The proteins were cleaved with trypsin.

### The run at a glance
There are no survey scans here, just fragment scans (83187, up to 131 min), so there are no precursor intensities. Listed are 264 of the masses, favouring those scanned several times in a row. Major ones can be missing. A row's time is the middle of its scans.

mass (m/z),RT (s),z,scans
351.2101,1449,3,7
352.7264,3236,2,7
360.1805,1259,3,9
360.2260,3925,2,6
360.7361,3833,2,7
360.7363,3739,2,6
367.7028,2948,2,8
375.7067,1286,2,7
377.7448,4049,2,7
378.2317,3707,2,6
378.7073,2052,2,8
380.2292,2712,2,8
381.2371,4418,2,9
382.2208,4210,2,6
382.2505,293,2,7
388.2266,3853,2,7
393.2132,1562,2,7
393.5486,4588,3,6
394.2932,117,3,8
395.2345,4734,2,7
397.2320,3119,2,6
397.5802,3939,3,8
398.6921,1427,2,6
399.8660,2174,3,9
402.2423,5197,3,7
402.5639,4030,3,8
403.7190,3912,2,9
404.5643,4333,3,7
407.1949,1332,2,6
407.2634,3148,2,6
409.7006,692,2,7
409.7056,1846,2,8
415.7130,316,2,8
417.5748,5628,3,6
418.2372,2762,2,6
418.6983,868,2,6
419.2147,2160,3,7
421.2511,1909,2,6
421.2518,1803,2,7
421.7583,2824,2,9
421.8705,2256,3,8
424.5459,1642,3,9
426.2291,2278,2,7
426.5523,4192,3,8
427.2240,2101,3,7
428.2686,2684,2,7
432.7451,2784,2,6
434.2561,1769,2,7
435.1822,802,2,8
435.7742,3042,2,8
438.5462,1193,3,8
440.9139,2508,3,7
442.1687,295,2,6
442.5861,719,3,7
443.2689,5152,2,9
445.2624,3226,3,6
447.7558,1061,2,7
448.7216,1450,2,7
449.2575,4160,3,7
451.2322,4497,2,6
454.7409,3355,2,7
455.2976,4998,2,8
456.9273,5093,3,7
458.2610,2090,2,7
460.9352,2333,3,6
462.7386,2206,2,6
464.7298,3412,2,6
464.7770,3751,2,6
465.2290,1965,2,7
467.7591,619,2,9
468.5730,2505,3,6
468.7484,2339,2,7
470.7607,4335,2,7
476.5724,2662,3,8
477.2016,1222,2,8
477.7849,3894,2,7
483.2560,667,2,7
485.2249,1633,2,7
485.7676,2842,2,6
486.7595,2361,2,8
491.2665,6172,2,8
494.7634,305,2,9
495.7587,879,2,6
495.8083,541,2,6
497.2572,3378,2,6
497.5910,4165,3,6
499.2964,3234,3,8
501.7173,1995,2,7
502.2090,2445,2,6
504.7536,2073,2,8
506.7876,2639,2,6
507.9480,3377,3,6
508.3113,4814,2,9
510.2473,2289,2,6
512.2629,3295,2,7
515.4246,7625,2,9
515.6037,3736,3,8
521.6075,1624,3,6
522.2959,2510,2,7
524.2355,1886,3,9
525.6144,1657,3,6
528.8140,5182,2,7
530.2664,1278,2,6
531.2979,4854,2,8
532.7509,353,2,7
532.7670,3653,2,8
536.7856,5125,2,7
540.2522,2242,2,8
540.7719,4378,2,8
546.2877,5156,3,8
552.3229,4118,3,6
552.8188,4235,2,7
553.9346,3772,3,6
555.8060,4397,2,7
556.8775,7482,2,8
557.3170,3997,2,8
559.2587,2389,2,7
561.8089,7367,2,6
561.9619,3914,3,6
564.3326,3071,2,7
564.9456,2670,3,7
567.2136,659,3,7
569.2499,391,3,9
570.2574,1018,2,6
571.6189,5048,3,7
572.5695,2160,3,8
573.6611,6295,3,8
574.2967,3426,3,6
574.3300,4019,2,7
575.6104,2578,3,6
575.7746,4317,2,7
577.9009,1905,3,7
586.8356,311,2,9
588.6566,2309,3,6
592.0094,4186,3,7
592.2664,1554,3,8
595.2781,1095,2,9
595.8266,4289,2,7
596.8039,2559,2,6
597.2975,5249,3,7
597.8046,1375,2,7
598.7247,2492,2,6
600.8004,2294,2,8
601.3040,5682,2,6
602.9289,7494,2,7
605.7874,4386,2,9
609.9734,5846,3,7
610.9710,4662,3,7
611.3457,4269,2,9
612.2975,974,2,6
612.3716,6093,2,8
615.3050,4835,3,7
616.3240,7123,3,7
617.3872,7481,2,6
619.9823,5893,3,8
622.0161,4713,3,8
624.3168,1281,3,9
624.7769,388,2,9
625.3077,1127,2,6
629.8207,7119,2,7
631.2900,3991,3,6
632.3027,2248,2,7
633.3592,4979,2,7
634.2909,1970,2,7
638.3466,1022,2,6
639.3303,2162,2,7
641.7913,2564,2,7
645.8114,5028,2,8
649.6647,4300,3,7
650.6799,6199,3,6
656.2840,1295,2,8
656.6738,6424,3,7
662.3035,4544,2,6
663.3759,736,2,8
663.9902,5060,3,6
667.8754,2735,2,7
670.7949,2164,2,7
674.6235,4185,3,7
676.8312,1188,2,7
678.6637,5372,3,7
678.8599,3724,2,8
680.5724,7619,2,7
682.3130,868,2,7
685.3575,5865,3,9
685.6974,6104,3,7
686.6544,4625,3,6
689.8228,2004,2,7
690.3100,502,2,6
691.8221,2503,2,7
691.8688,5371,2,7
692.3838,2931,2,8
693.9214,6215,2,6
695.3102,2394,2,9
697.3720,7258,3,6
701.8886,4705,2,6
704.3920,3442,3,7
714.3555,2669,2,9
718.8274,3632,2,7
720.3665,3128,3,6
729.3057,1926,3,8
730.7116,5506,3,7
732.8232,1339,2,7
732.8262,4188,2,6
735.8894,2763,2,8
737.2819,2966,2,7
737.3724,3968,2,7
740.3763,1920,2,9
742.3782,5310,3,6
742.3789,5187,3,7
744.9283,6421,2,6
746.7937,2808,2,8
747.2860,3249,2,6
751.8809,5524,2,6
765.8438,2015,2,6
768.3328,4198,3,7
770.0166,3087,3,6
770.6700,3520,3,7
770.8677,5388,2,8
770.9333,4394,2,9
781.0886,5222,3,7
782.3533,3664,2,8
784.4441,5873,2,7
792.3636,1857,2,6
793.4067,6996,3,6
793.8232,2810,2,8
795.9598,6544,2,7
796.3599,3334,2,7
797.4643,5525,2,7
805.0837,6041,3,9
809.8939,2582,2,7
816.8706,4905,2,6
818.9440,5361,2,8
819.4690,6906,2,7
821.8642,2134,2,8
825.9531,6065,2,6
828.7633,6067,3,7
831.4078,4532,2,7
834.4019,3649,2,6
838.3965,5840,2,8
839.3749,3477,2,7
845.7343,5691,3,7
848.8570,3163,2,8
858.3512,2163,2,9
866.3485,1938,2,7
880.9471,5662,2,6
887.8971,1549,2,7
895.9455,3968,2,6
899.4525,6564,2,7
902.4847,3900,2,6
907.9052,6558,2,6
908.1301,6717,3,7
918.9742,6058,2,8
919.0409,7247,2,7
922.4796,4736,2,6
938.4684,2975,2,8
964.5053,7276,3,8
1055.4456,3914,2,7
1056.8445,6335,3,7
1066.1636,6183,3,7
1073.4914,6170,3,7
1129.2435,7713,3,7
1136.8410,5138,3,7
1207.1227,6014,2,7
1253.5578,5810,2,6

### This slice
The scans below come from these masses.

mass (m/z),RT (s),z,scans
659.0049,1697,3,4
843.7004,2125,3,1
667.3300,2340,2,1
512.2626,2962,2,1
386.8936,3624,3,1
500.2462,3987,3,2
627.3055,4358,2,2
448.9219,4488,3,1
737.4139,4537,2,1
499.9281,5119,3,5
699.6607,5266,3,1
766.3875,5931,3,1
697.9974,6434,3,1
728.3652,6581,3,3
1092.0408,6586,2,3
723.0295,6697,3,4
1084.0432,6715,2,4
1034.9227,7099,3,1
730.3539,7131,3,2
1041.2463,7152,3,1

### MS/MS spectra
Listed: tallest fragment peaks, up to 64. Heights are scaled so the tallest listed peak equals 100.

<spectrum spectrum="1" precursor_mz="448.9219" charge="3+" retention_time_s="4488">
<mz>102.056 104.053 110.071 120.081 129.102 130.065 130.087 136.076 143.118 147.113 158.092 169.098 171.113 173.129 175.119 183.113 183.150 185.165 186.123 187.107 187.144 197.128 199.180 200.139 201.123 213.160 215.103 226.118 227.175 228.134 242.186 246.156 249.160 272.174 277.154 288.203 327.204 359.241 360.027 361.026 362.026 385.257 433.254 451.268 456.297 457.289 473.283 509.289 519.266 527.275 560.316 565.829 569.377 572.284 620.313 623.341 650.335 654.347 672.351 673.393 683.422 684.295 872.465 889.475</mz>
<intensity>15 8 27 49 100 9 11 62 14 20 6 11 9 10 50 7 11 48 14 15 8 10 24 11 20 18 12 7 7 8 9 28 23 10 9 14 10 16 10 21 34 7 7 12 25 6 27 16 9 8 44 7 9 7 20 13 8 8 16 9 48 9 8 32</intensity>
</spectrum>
Assignment: VDLKSEISNIAR
Probability correct: 99%
Fragment ions:
102.056 Imm-E
158.092 y1-NH3
175.119 y1
187.107 a2
215.103 b2
246.156 y2
359.241 y3
473.283 y4
509.289 y9 2+
560.316 y5
565.829 y10 2+
623.341 y11 2+
654.347 b6-H2O
672.351 b6
673.393 y6
872.465 b8
889.475 y8

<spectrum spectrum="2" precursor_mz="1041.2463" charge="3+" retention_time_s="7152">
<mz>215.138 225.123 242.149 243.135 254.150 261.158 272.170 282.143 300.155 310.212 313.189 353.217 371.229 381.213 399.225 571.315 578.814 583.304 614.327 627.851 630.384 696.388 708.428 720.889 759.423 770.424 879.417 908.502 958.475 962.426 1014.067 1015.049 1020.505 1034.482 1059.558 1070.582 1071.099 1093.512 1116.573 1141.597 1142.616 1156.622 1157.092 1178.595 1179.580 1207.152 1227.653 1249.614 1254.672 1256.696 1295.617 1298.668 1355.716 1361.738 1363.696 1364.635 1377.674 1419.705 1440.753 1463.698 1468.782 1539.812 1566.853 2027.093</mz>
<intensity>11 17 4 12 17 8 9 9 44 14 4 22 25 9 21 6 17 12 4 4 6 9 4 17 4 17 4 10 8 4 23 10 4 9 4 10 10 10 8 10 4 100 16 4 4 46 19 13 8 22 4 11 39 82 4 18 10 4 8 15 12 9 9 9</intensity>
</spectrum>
Assignment: unassigned

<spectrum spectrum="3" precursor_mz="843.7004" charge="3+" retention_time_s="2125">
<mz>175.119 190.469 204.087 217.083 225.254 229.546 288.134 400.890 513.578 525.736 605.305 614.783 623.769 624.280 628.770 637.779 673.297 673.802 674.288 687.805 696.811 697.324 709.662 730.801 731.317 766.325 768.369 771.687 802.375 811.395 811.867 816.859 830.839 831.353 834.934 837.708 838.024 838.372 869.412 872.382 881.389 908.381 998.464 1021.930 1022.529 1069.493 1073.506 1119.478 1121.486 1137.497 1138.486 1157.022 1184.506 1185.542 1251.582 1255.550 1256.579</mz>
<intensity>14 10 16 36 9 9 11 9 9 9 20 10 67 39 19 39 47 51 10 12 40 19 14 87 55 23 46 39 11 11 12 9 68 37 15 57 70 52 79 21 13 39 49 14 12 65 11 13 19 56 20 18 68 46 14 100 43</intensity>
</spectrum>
Assignment: SEADAYRDQTHADAETYSQNTR
Probability correct: 99%
Fragment ions:
175.119 y1
217.083 b2
605.305 y5
628.770 b11-H2O 2+
637.779 b11 2+
673.297 b12 2+
673.802 b12 2+ isotope
687.805 y12-H2O 2+
696.811 y12 2+
730.801 b13 2+
766.325 b14 2+
768.369 y6
830.839 b15 2+
837.708 p-H2O 3+
838.024 p-NH3 3+
869.412 y7
908.381 b8
998.464 y8
1069.493 y9
1119.478 b10-H2O
1121.486 y19 2+
1137.497 b10
1157.022 y20 2+
1184.506 y10
1255.550 y11

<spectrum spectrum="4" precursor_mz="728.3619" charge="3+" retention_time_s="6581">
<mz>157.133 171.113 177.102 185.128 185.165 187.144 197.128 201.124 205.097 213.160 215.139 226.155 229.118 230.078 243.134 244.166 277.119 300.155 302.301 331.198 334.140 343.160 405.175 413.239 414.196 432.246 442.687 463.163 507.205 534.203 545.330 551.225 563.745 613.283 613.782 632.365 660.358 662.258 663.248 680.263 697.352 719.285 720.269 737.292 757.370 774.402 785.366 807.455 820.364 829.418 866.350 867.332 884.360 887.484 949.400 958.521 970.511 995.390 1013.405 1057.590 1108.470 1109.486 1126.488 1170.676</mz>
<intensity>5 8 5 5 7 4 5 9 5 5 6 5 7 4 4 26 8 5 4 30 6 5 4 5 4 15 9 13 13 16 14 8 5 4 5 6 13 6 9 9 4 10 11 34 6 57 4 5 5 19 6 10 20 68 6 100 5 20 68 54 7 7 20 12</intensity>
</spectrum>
Assignment: QM[Oxidation]FGAEGFEIVAINDLTSPK
Probability correct: 99%
Fragment ions:
157.133 int. AI-CO
171.113 int. VA
177.102 int. FG-CO
185.128 int. AI
185.165 int. IV-CO
187.144 int. LT-CO
197.128 int. LT-H2O
201.124 int. DL-CO
205.097 int. FG
213.160 int. IV
215.139 int. LT
226.155 y2-H2O
229.118 int. DL
230.078 int. ND
243.134 int. EI
244.166 y2
277.119 int. FE
331.198 y3
334.140 int. EGF
343.160 int. IND
405.175 int. FGAE
413.239 int. EIVA
414.196 int. AIND
432.246 y4
463.163 b4-NH3
534.203 b5-NH3
545.330 y5
551.225 b5
660.358 y6
662.258 b6-H2O
663.248 b6-NH3
719.285 b7-H2O
720.269 b7-NH3
737.292 b7
757.370 y7-NH3
774.402 y7
820.364 b8-CH4SO
866.350 b8-H2O
867.332 b8-NH3
884.360 b8
887.484 y8
949.400 b9-CH4SO
958.521 y9
995.390 b9-H2O
1013.405 b9
1057.590 y10
1108.470 b10-H2O
1126.488 b10
1170.676 y11

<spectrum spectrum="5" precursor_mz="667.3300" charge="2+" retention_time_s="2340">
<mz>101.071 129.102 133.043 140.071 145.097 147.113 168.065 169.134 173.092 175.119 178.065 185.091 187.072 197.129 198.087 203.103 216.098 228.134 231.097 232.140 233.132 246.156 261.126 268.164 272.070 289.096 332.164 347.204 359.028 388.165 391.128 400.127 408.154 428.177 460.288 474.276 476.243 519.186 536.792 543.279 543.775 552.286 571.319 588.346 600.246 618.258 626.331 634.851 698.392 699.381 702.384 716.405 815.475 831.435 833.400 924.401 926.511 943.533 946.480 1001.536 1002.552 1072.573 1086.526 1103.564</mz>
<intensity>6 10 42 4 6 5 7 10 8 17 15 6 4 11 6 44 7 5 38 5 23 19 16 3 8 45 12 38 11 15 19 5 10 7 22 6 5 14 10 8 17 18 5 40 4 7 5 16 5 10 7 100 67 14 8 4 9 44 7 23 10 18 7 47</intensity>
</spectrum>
Assignment: TASQLEEVAGNSK
Probability correct: 35%
Fragment ions:
101.071 Imm-Q
129.102 y1-H2O
145.097 a2
147.113 y1
173.092 b2
476.243 y5
833.400 y8
946.480 y9

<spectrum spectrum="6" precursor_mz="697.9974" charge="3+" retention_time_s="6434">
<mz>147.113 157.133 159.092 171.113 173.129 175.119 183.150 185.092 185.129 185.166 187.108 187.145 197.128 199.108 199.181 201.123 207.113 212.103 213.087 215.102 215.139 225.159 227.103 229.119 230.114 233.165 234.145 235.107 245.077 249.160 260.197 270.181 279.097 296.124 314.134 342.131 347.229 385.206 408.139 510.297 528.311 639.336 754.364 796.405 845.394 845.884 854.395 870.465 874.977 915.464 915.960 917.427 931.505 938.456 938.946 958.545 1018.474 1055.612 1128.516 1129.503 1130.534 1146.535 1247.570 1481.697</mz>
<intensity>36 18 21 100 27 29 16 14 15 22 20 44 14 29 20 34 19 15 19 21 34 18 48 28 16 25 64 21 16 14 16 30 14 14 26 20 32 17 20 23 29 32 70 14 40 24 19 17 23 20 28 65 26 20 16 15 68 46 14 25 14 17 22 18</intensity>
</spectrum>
Assignment: GIVDPESFTQTYDEYISK
Probability correct: 99%
Fragment ions:
147.113 y1
171.113 b2
173.129 int. IS-CO
185.092 int. DP-CO
187.108 int. VD-CO
199.108 int. PE-CO
201.123 int. IS
207.113 int. SF-CO
212.103 int. TQ-H2O
213.087 int. DP
215.102 int. VD
227.103 int. PE
230.114 int. TQ
234.145 y2
235.107 int. SF
245.077 int. DE
270.181 b3
279.097 int. YD
296.124 int. PES-H2O
314.134 int. PES
342.131 int. DPE
347.229 y3
385.206 b4
408.139 int. YDE
510.297 y4
639.336 y5
754.364 y6
845.884 y14-NH3 2+
854.395 y14 2+
917.427 y7
1018.474 y8
1128.516 y9-H2O
1129.503 y9-NH3
1146.535 y9
1247.570 y10

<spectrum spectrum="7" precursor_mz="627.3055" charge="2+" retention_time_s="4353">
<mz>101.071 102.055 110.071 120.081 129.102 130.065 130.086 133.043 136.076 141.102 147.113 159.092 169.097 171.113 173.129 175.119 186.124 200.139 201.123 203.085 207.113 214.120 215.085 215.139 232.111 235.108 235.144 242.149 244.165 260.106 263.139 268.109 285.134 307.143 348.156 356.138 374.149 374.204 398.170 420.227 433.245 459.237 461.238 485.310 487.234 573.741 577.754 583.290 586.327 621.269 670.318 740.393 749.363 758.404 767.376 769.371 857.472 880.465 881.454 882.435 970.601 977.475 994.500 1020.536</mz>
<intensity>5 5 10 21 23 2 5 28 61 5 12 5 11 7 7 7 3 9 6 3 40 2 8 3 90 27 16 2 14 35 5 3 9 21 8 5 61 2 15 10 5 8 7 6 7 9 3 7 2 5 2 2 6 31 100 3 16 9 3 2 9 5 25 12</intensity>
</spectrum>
Assignment: C[Carbamidomethyl]VNIPSYLC[Carbamidomethyl]K
Probability correct: 99%
Fragment ions:
129.102 y1-H2O
130.086 y1-NH3
133.043 a1
136.076 Imm-Y
147.113 y1
186.124 int. VN-CO
214.120 int. VN
232.111 a2
260.106 b2
307.143 y2
348.156 int. PSY
356.138 b3-H2O
374.149 b3
420.227 y3
459.237 a4
461.238 int. IPSY
487.234 b4
583.290 y4
621.269 int. PSYLC[Carbamidomethyl]
670.318 y5
749.363 y6-H2O
767.376 y6
880.465 y7
977.475 y8-NH3
994.500 y8

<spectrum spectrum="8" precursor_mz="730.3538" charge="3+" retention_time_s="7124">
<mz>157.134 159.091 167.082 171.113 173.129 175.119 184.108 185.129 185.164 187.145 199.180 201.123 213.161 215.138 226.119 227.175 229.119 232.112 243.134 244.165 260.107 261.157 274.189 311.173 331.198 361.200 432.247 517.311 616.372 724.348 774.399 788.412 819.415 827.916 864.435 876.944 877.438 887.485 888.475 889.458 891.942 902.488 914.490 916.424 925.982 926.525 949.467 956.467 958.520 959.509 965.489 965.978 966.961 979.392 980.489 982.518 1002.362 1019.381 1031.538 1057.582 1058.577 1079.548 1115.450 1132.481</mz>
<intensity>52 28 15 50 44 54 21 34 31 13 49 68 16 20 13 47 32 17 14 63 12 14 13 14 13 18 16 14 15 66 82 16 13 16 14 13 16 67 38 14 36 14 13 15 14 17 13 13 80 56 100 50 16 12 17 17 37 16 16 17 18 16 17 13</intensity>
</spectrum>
Relative to scan 4, this peptide measures about 5.98 Da heavier. Recurring here: that scan's y2, y3, y4, y7, y8, y9 and y10. Moved by the same mass: that scan's b9 to 1019.381, b10 to 1132.481.
Assignment: QMFGAEGFEIVAINDLTSPK + a sodium ion in place of a proton (+21.982 Da) (site open)
Probability correct: 90%
Fragment ions:
232.112 a2
244.165 y2
260.107 b2
331.198 y3
432.247 y4
724.348 p-H2O 3+
774.399 y7
819.415 y15-NH3 2+
827.916 y15 2+
887.485 y8
891.942 y17 2+
956.467 y18-H2O 2+
958.520 y9
965.489 y18 2+
1002.362 b9-NH3
1019.381 b9
1057.582 y10
1058.577 y10 isotope
1115.450 b10-NH3
1132.481 b10

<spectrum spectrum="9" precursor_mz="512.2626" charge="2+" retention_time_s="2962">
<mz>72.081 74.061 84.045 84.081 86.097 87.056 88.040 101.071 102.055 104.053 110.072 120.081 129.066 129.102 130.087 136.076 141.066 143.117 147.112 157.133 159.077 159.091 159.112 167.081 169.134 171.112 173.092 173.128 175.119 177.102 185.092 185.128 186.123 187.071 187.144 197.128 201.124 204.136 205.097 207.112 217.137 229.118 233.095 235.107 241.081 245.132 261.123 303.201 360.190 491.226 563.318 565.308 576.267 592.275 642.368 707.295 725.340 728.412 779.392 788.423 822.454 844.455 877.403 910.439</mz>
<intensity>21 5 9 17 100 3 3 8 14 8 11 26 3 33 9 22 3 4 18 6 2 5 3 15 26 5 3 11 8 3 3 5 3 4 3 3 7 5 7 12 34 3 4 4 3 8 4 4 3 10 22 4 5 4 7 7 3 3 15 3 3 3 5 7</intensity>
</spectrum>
Assignment: IMTDP[Oxidation]FVGK
Probability correct: 75%
Fragment ions:
72.081 Imm-V
74.061 Imm-T
84.081 Imm-K-NH3
86.097 Imm-L/I
88.040 Imm-D
104.053 Imm-M
120.081 Imm-F
129.102 y1-H2O
130.087 y1-NH3
147.112 y1
186.123 y2-H2O
204.136 y2
217.137 a2
233.095 int. MT
245.132 b2
261.123 int. P[Oxidation]F
303.201 y3
360.190 int. P[Oxidation]FV
563.318 y5
779.392 y7
877.403 b8
910.439 y8

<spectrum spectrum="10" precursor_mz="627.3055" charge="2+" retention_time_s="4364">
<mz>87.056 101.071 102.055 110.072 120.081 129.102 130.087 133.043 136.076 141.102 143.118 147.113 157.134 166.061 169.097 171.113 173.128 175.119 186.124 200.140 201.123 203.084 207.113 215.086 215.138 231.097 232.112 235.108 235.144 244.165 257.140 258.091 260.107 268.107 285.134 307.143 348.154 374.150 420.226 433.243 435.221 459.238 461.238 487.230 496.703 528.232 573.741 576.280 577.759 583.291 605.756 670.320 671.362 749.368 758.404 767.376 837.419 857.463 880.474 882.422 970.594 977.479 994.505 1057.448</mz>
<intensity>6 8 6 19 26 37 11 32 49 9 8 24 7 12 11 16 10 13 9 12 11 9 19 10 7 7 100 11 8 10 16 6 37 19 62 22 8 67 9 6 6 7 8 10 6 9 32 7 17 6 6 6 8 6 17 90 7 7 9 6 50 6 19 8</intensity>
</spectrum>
The same precursor as scan 7 and at about the same time. Shared peaks include that scan's b4, y1, y2, y3, y4, y5, y6 and y8.
Assignment: C[Carbamidomethyl]VNIPSYLC[Carbamidomethyl]K
Probability correct: 99%
Fragment ions:
87.056 Imm-N
129.102 y1-H2O
130.087 y1-NH3
133.043 a1
136.076 Imm-Y
147.113 y1
232.112 a2
260.107 b2
307.143 y2
348.154 int. PSY
374.150 b3
420.226 y3
459.238 a4
461.238 int. IPSY
487.230 b4
583.291 y4
670.320 y5
749.368 y6-H2O
767.376 y6
977.479 y8-NH3
994.505 y8

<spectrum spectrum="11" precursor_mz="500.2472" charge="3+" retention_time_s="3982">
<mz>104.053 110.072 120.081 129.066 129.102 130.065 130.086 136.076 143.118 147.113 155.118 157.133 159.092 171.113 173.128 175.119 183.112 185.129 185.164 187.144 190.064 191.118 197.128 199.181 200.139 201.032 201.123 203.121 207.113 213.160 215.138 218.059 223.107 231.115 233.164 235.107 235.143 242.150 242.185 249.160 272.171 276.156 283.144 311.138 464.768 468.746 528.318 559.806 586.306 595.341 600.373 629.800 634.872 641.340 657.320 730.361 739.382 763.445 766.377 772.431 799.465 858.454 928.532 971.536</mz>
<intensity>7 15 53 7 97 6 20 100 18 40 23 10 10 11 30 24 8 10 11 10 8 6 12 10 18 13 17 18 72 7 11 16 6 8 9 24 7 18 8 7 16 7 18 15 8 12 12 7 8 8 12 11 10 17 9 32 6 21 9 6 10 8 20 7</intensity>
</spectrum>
Assignment: GC[Carbamidomethyl]YFLKPDELEK
Probability correct: 99%
Fragment ions:
120.081 Imm-F
129.102 y1-H2O
130.086 y1-NH3
136.076 Imm-Y
147.113 y1
190.064 a2
218.059 b2
276.156 y2
559.806 y9 2+
641.340 y10 2+
730.361 y6
858.454 y7
971.536 y8

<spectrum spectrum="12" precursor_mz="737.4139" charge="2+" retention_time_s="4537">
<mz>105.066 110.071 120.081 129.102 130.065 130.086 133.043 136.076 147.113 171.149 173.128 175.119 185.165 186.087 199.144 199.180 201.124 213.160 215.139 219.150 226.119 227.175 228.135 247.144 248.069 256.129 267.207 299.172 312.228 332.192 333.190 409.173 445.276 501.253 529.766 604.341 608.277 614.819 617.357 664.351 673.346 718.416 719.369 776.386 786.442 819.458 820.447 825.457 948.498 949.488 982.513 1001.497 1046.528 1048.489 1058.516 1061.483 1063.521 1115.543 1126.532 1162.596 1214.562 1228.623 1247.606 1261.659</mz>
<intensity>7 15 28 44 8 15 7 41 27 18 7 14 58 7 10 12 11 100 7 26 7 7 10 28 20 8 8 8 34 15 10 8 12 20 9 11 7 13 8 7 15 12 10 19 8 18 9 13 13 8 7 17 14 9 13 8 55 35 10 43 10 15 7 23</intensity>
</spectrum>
Assignment: VLVVDETTTALGQK
Probability correct: 99%
Fragment ions:
129.102 y1-H2O
130.086 y1-NH3
147.113 y1
185.165 a2
213.160 b2
299.172 int. LGQ
312.228 b3
332.192 y3
445.276 y4
617.357 y6
819.458 y8
948.498 y9
1063.521 y10
1162.596 y11
1261.659 y12
Probable co-eluting peptide: FVIGGPQGDTGLTGR/2 at m/z 737.88, with y1 175.119, b2 247.144, y3 333.190, y6 604.341, y7 719.369, y8 776.386, y10 1001.497, y11 1058.516, y12 1115.543, y13 1228.623

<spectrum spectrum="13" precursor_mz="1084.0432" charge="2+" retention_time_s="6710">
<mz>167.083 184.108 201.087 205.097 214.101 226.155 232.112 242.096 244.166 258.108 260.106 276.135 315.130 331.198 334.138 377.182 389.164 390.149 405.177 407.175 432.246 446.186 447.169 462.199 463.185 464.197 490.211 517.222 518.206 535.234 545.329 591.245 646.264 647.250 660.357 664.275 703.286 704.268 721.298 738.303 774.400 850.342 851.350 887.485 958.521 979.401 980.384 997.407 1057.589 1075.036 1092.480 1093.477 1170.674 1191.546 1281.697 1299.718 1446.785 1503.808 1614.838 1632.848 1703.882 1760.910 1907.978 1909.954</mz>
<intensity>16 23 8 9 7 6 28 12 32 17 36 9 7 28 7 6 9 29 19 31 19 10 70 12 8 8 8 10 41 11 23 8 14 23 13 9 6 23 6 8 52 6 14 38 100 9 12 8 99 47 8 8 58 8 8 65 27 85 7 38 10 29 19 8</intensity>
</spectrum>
Against scan 4, this peptide measures about 15.99 Da lighter. Recurring here: that scan's y4, y5, y6, y7, y8, y9, y10 and y11. Moved by the same mass: that scan's b5 to 535.234, b7 to 721.298, b9 to 997.407.
Assignment: QMFGAEGFEIVAINDLTSPK
Probability correct: 99%
Fragment ions:
201.087 int. AE
205.097 int. FG
226.155 y2-H2O
232.112 a2
242.096 b2-H2O
244.166 y2
258.108 int. GAE
260.106 b2
276.135 int. FGA
315.130 int. GAEG
331.198 y3
334.138 int. EGF
389.164 b3-H2O
390.149 b3-NH3
405.177 int. FGAE
407.175 b3
432.246 y4
446.186 b4-H2O
447.169 b4-NH3
463.185 int. EGFE
464.197 b4
517.222 b5-H2O
518.206 b5-NH3
535.234 b5
545.329 y5
646.264 b6-H2O
647.250 b6-NH3
660.357 y6
664.275 b6
703.286 b7-H2O
704.268 b7-NH3
721.298 b7
774.400 y7
887.485 y8
958.521 y9
979.401 b9-H2O
980.384 b9-NH3
997.407 b9
1057.589 y10
1075.036 p-H2O 2+
1092.480 b10-H2O
1093.477 b10-H2O isotope
1170.674 y11
1191.546 b11-H2O
1281.697 y12-H2O
1299.718 y12
1446.785 y13
1503.808 y14
1614.838 y15-H2O
1632.848 y15
1703.882 y16
1760.910 y17
1907.978 y18

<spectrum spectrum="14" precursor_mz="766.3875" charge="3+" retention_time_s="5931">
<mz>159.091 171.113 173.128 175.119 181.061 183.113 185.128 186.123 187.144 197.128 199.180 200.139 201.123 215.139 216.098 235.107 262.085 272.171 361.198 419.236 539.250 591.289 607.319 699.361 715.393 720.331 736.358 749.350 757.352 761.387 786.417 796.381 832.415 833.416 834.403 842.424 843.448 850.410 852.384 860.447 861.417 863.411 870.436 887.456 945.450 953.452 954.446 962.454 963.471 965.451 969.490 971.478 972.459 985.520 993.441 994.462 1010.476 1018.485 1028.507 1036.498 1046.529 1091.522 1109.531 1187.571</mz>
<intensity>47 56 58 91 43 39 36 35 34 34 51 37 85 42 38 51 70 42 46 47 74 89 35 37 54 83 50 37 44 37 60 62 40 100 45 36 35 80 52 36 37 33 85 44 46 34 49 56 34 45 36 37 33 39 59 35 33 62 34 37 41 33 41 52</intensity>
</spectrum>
Assignment: YSNIAHLLGLSNYNEVM[Oxidation]SVR at M+1
Probability correct: 60%
Fragment ions:
175.119 y1
607.319 y5
736.358 y6
832.415 y7-H2O
833.416 y7-H2O isotope
850.410 y7

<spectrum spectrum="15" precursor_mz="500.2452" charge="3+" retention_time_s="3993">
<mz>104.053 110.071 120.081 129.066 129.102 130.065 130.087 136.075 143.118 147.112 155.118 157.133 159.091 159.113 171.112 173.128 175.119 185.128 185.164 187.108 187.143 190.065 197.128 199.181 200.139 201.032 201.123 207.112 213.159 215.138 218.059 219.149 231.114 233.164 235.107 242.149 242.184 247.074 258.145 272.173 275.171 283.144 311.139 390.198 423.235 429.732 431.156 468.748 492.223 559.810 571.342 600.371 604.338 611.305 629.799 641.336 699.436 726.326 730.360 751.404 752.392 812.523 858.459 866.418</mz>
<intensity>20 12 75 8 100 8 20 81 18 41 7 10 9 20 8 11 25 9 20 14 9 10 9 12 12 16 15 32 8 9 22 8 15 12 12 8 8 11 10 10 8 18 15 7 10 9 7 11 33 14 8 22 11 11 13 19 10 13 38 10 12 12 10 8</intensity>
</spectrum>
Same precursor as scan 11 and at about the same time. Shared peaks include that scan's b2, y1, y6, y7, y9 2+ and y10 2+.
Assignment: GC[Carbamidomethyl]YFLKPDELEK
Probability correct: 99%
Fragment ions:
120.081 Imm-F
129.102 y1-H2O
130.087 y1-NH3
136.075 Imm-Y
147.112 y1
190.065 a2
218.059 b2
258.145 y2-H2O
429.732 y7 2+
559.810 y9 2+
641.336 y10 2+
730.360 y6
858.459 y7
866.418 b7

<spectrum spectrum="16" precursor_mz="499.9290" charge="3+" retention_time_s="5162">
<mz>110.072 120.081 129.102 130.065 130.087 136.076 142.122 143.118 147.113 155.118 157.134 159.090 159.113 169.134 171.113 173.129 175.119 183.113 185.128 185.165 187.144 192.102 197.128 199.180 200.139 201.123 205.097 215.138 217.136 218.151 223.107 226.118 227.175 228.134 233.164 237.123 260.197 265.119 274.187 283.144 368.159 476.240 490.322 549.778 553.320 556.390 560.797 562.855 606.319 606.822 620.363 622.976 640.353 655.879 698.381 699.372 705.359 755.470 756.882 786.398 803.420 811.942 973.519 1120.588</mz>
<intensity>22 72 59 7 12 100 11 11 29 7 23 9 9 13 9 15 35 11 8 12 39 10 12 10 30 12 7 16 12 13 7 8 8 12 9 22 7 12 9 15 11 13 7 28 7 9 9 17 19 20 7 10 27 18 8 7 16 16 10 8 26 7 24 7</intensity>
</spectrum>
Assignment: LTYFGLYSLQHR
Probability correct: 90%
Fragment ions:
110.072 Imm-H
120.081 Imm-F
136.076 Imm-Y
175.119 y1
187.144 a2
197.128 b2-H2O
215.138 b2
368.159 int. YFG
553.320 y4
560.797 y9 2+
640.353 y5
803.420 y6
973.519 y8
1120.588 y9

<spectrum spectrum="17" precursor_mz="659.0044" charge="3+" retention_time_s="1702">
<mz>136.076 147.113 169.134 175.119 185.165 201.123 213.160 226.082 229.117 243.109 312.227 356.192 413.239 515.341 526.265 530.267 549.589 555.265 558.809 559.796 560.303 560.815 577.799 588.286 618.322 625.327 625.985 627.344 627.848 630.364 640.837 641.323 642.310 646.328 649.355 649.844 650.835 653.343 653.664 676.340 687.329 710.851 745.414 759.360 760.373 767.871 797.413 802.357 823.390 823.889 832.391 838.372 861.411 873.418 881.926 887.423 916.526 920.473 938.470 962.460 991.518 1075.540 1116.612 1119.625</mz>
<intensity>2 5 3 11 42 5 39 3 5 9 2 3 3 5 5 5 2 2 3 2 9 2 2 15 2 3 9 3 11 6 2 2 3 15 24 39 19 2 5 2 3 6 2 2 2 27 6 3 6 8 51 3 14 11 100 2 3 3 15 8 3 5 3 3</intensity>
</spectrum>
Assignment: VLVENEHRGSQTVSYTR
Probability correct: 99%
Fragment ions:
136.076 Imm-Y
175.119 y1
185.165 a2
201.123 int. TV
213.160 b2
229.117 int. VE
312.227 b3
526.265 y4
555.265 y14 3+
577.799 y10 2+
588.286 y15 3+
625.327 y5
625.985 y16 3+
646.328 y11 2+
710.851 y12 2+
759.360 y13-NH3 2+
760.373 b14-NH3 2+
767.871 y13 2+
823.390 y14-H2O 2+
823.889 y14-H2O 2+ isotope
832.391 y14 2+
873.418 y15-NH3 2+
881.926 y15 2+
938.470 y16 2+

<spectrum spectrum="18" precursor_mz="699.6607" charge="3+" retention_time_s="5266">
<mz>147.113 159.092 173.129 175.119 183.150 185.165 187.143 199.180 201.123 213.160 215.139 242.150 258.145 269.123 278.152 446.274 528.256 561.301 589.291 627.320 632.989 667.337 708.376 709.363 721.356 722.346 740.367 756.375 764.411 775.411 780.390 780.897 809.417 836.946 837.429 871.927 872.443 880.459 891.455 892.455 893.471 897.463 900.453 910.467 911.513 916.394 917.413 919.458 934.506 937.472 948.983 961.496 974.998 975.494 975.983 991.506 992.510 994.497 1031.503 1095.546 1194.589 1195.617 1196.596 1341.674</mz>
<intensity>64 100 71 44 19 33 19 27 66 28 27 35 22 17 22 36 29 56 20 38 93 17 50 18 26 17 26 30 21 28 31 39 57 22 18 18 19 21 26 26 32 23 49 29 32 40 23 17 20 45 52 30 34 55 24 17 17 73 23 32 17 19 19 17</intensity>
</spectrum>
Assignment: VGYHAVEC[Carbamidomethyl]WGGATFDASLR at M+1
Probability correct: 99%
Fragment ions:
159.092 Imm-W
175.119 y1
446.274 y4
528.256 b5
561.301 y5
627.320 b6
708.376 y6
756.375 b7
809.417 y7
880.459 y8
916.394 b8
919.458 y9-H2O
937.472 y9
994.497 y10

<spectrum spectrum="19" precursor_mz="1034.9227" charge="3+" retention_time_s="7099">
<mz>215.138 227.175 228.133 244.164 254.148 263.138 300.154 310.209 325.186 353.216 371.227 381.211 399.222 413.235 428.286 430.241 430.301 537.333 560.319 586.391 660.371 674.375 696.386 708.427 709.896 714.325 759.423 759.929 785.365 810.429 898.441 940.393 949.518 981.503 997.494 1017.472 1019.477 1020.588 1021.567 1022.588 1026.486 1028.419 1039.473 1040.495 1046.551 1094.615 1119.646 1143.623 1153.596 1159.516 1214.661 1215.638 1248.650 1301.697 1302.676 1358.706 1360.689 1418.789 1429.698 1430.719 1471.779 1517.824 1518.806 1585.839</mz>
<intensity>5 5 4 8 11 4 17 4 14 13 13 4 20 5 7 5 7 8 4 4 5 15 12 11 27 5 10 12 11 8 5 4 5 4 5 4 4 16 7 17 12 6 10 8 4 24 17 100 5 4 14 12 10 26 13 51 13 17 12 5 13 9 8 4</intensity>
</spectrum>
Assignment: ELGVPLVTGDIPGVAVILGSAPTTEEGVALVK at M+1
Probability correct: 90%
Fragment ions:
215.138 a2
227.175 int. IL
228.133 int. GVA
254.148 int. GVP
300.154 b3
310.209 int. VPL
325.186 int. PGVA
371.227 a4
381.211 b4-H2O
399.222 b4
430.301 y4
586.391 y6
708.427 b7
1094.615 b11
1143.623 y11
1214.661 y12
1301.697 y13
1358.706 y14
1418.789 b15
1471.779 y15

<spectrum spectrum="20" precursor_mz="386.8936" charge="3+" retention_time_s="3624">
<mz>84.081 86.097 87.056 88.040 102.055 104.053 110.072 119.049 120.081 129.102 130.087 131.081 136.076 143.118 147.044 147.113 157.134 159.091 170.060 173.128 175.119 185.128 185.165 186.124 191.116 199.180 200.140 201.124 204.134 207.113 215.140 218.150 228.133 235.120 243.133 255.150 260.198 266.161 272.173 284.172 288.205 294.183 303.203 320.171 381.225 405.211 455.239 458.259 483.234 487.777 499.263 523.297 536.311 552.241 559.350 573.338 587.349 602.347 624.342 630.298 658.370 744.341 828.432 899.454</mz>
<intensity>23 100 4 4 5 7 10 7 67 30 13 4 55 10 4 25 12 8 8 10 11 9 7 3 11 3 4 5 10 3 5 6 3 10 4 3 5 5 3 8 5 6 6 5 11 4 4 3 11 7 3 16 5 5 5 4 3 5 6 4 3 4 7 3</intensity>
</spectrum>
Assignment: unassigned

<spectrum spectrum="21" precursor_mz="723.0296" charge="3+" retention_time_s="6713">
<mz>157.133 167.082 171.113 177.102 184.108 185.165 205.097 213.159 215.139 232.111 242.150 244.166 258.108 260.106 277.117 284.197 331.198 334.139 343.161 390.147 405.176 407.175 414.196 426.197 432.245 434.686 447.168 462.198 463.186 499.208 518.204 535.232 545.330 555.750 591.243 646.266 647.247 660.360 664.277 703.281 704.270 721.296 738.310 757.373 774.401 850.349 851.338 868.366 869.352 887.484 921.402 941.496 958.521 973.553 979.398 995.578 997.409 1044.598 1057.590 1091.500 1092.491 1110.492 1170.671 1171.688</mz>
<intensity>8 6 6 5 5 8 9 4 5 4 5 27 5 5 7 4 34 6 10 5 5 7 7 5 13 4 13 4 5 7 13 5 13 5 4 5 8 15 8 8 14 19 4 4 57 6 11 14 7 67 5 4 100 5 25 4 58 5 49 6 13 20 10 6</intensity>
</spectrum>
The same neutral mass as scan 13, in a different charge state and at about the same time. Shared peaks include that scan's y4, y5, y6, y7, y8, y9, y10 and y11.
Assignment: QMFGAEGFEIVAINDLTSPK
Probability correct: 99%
Fragment ions:
171.113 int. VA
177.102 int. FG-CO
185.165 int. IV-CO
205.097 int. FG
213.159 int. IV
215.139 int. LT
232.111 a2
244.166 y2
258.108 int. GAE
260.106 b2
277.117 int. FE
284.197 int. IVA
331.198 y3
334.139 int. EGF
343.161 int. IND
390.147 b3-NH3
405.176 int. FGAE
407.175 b3
414.196 int. AIND
432.245 y4
447.168 b4-NH3
463.186 int. EGFE
518.204 b5-NH3
535.232 b5
545.330 y5
646.266 b6-H2O
647.247 b6-NH3
660.360 y6
664.277 b6
703.281 b7-H2O
704.270 b7-NH3
721.296 b7
757.373 y7-NH3
774.401 y7
850.349 b8-H2O
851.338 b8-NH3
868.366 b8
887.484 y8
941.496 y9-NH3
958.521 y9
979.398 b9-H2O
997.409 b9
1057.590 y10
1092.491 b10-H2O
1110.492 b10
1170.671 y11

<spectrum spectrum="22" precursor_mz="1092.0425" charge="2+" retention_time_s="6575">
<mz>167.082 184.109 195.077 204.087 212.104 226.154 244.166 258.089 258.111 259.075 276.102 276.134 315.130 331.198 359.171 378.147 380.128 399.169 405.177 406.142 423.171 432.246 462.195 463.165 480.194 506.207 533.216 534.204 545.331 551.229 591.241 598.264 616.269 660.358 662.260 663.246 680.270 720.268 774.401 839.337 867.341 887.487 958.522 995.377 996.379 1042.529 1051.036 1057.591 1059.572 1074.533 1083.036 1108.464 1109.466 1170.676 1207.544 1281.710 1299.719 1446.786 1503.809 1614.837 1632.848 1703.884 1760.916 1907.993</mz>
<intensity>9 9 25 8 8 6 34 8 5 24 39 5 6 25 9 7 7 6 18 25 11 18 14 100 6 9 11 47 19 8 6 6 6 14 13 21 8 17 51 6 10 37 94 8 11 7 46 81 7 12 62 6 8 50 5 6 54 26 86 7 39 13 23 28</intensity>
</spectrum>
The same neutral mass as scan 4, in a different charge state and at about the same time. Recurring here: scan 4's y4, y5, y6, y7, y8, y9, y10 and y11.
Assignment: QM[Oxidation]FGAEGFEIVAINDLTSPK
Probability correct: 99%
Fragment ions:
212.104 b2-CH4SO
226.154 y2-H2O
244.166 y2
258.089 b2-H2O
258.111 int. GAE
259.075 b2-NH3
276.102 b2
276.134 int. FGA
315.130 int. GAEG
331.198 y3
359.171 b3-CH4SO
405.177 int. FGAE
406.142 b3-NH3
423.171 b3
432.246 y4
463.165 b4-NH3
480.194 b4
533.216 b5-H2O
534.204 b5-NH3
545.331 y5
551.229 b5
660.358 y6
662.260 b6-H2O
663.246 b6-NH3
680.270 b6
720.268 b7-NH3
774.401 y7
867.341 b8-NH3
887.487 y8
958.522 y9
996.379 b9-NH3
1057.591 y10
1083.036 p-H2O 2+
1109.466 b10-NH3
1170.676 y11
1207.544 b11-H2O
1281.710 y12-H2O
1299.719 y12
1446.786 y13
1503.809 y14
1614.837 y15-H2O
1632.848 y15
1703.884 y16
1760.916 y17
1907.993 y18

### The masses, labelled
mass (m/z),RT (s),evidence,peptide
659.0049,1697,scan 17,VLVENEHRGSQTVSYTR
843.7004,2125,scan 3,SEADAYRDQTHADAETYSQNTR
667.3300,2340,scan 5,TASQLEEVAGNSK (only a guess)
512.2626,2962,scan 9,IMTDP[Oxidation]FVGK (uncertain)
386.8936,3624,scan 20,unknown
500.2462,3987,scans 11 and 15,GC[Carbamidomethyl]YFLKPDELEK
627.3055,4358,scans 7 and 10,C[Carbamidomethyl]VNIPSYLC[Carbamidomethyl]K
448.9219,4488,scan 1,VDLKSEISNIAR
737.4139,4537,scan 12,VLVVDETTTALGQK
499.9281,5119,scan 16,LTYFGLYSLQHR
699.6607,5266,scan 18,VGYHAVEC[Carbamidomethyl]WGGATFDASLR at M+1
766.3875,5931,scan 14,YSNIAHLLGLSNYNEVM[Oxidation]SVR at M+1 (uncertain)
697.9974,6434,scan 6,GIVDPESFTQTYDEYISK
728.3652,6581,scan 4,QM[Oxidation]FGAEGFEIVAINDLTSPK
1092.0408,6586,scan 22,QM[Oxidation]FGAEGFEIVAINDLTSPK
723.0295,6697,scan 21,QMFGAEGFEIVAINDLTSPK
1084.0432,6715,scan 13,QMFGAEGFEIVAINDLTSPK
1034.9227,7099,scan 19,ELGVPLVTGDIPGVAVILGSAPTTEEGVALVK at M+1
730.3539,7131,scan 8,QMFGAEGFEIVAINDLTSPK with a sodium ion in place of a proton (+21.982 Da); the site is not settled
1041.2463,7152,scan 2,unknown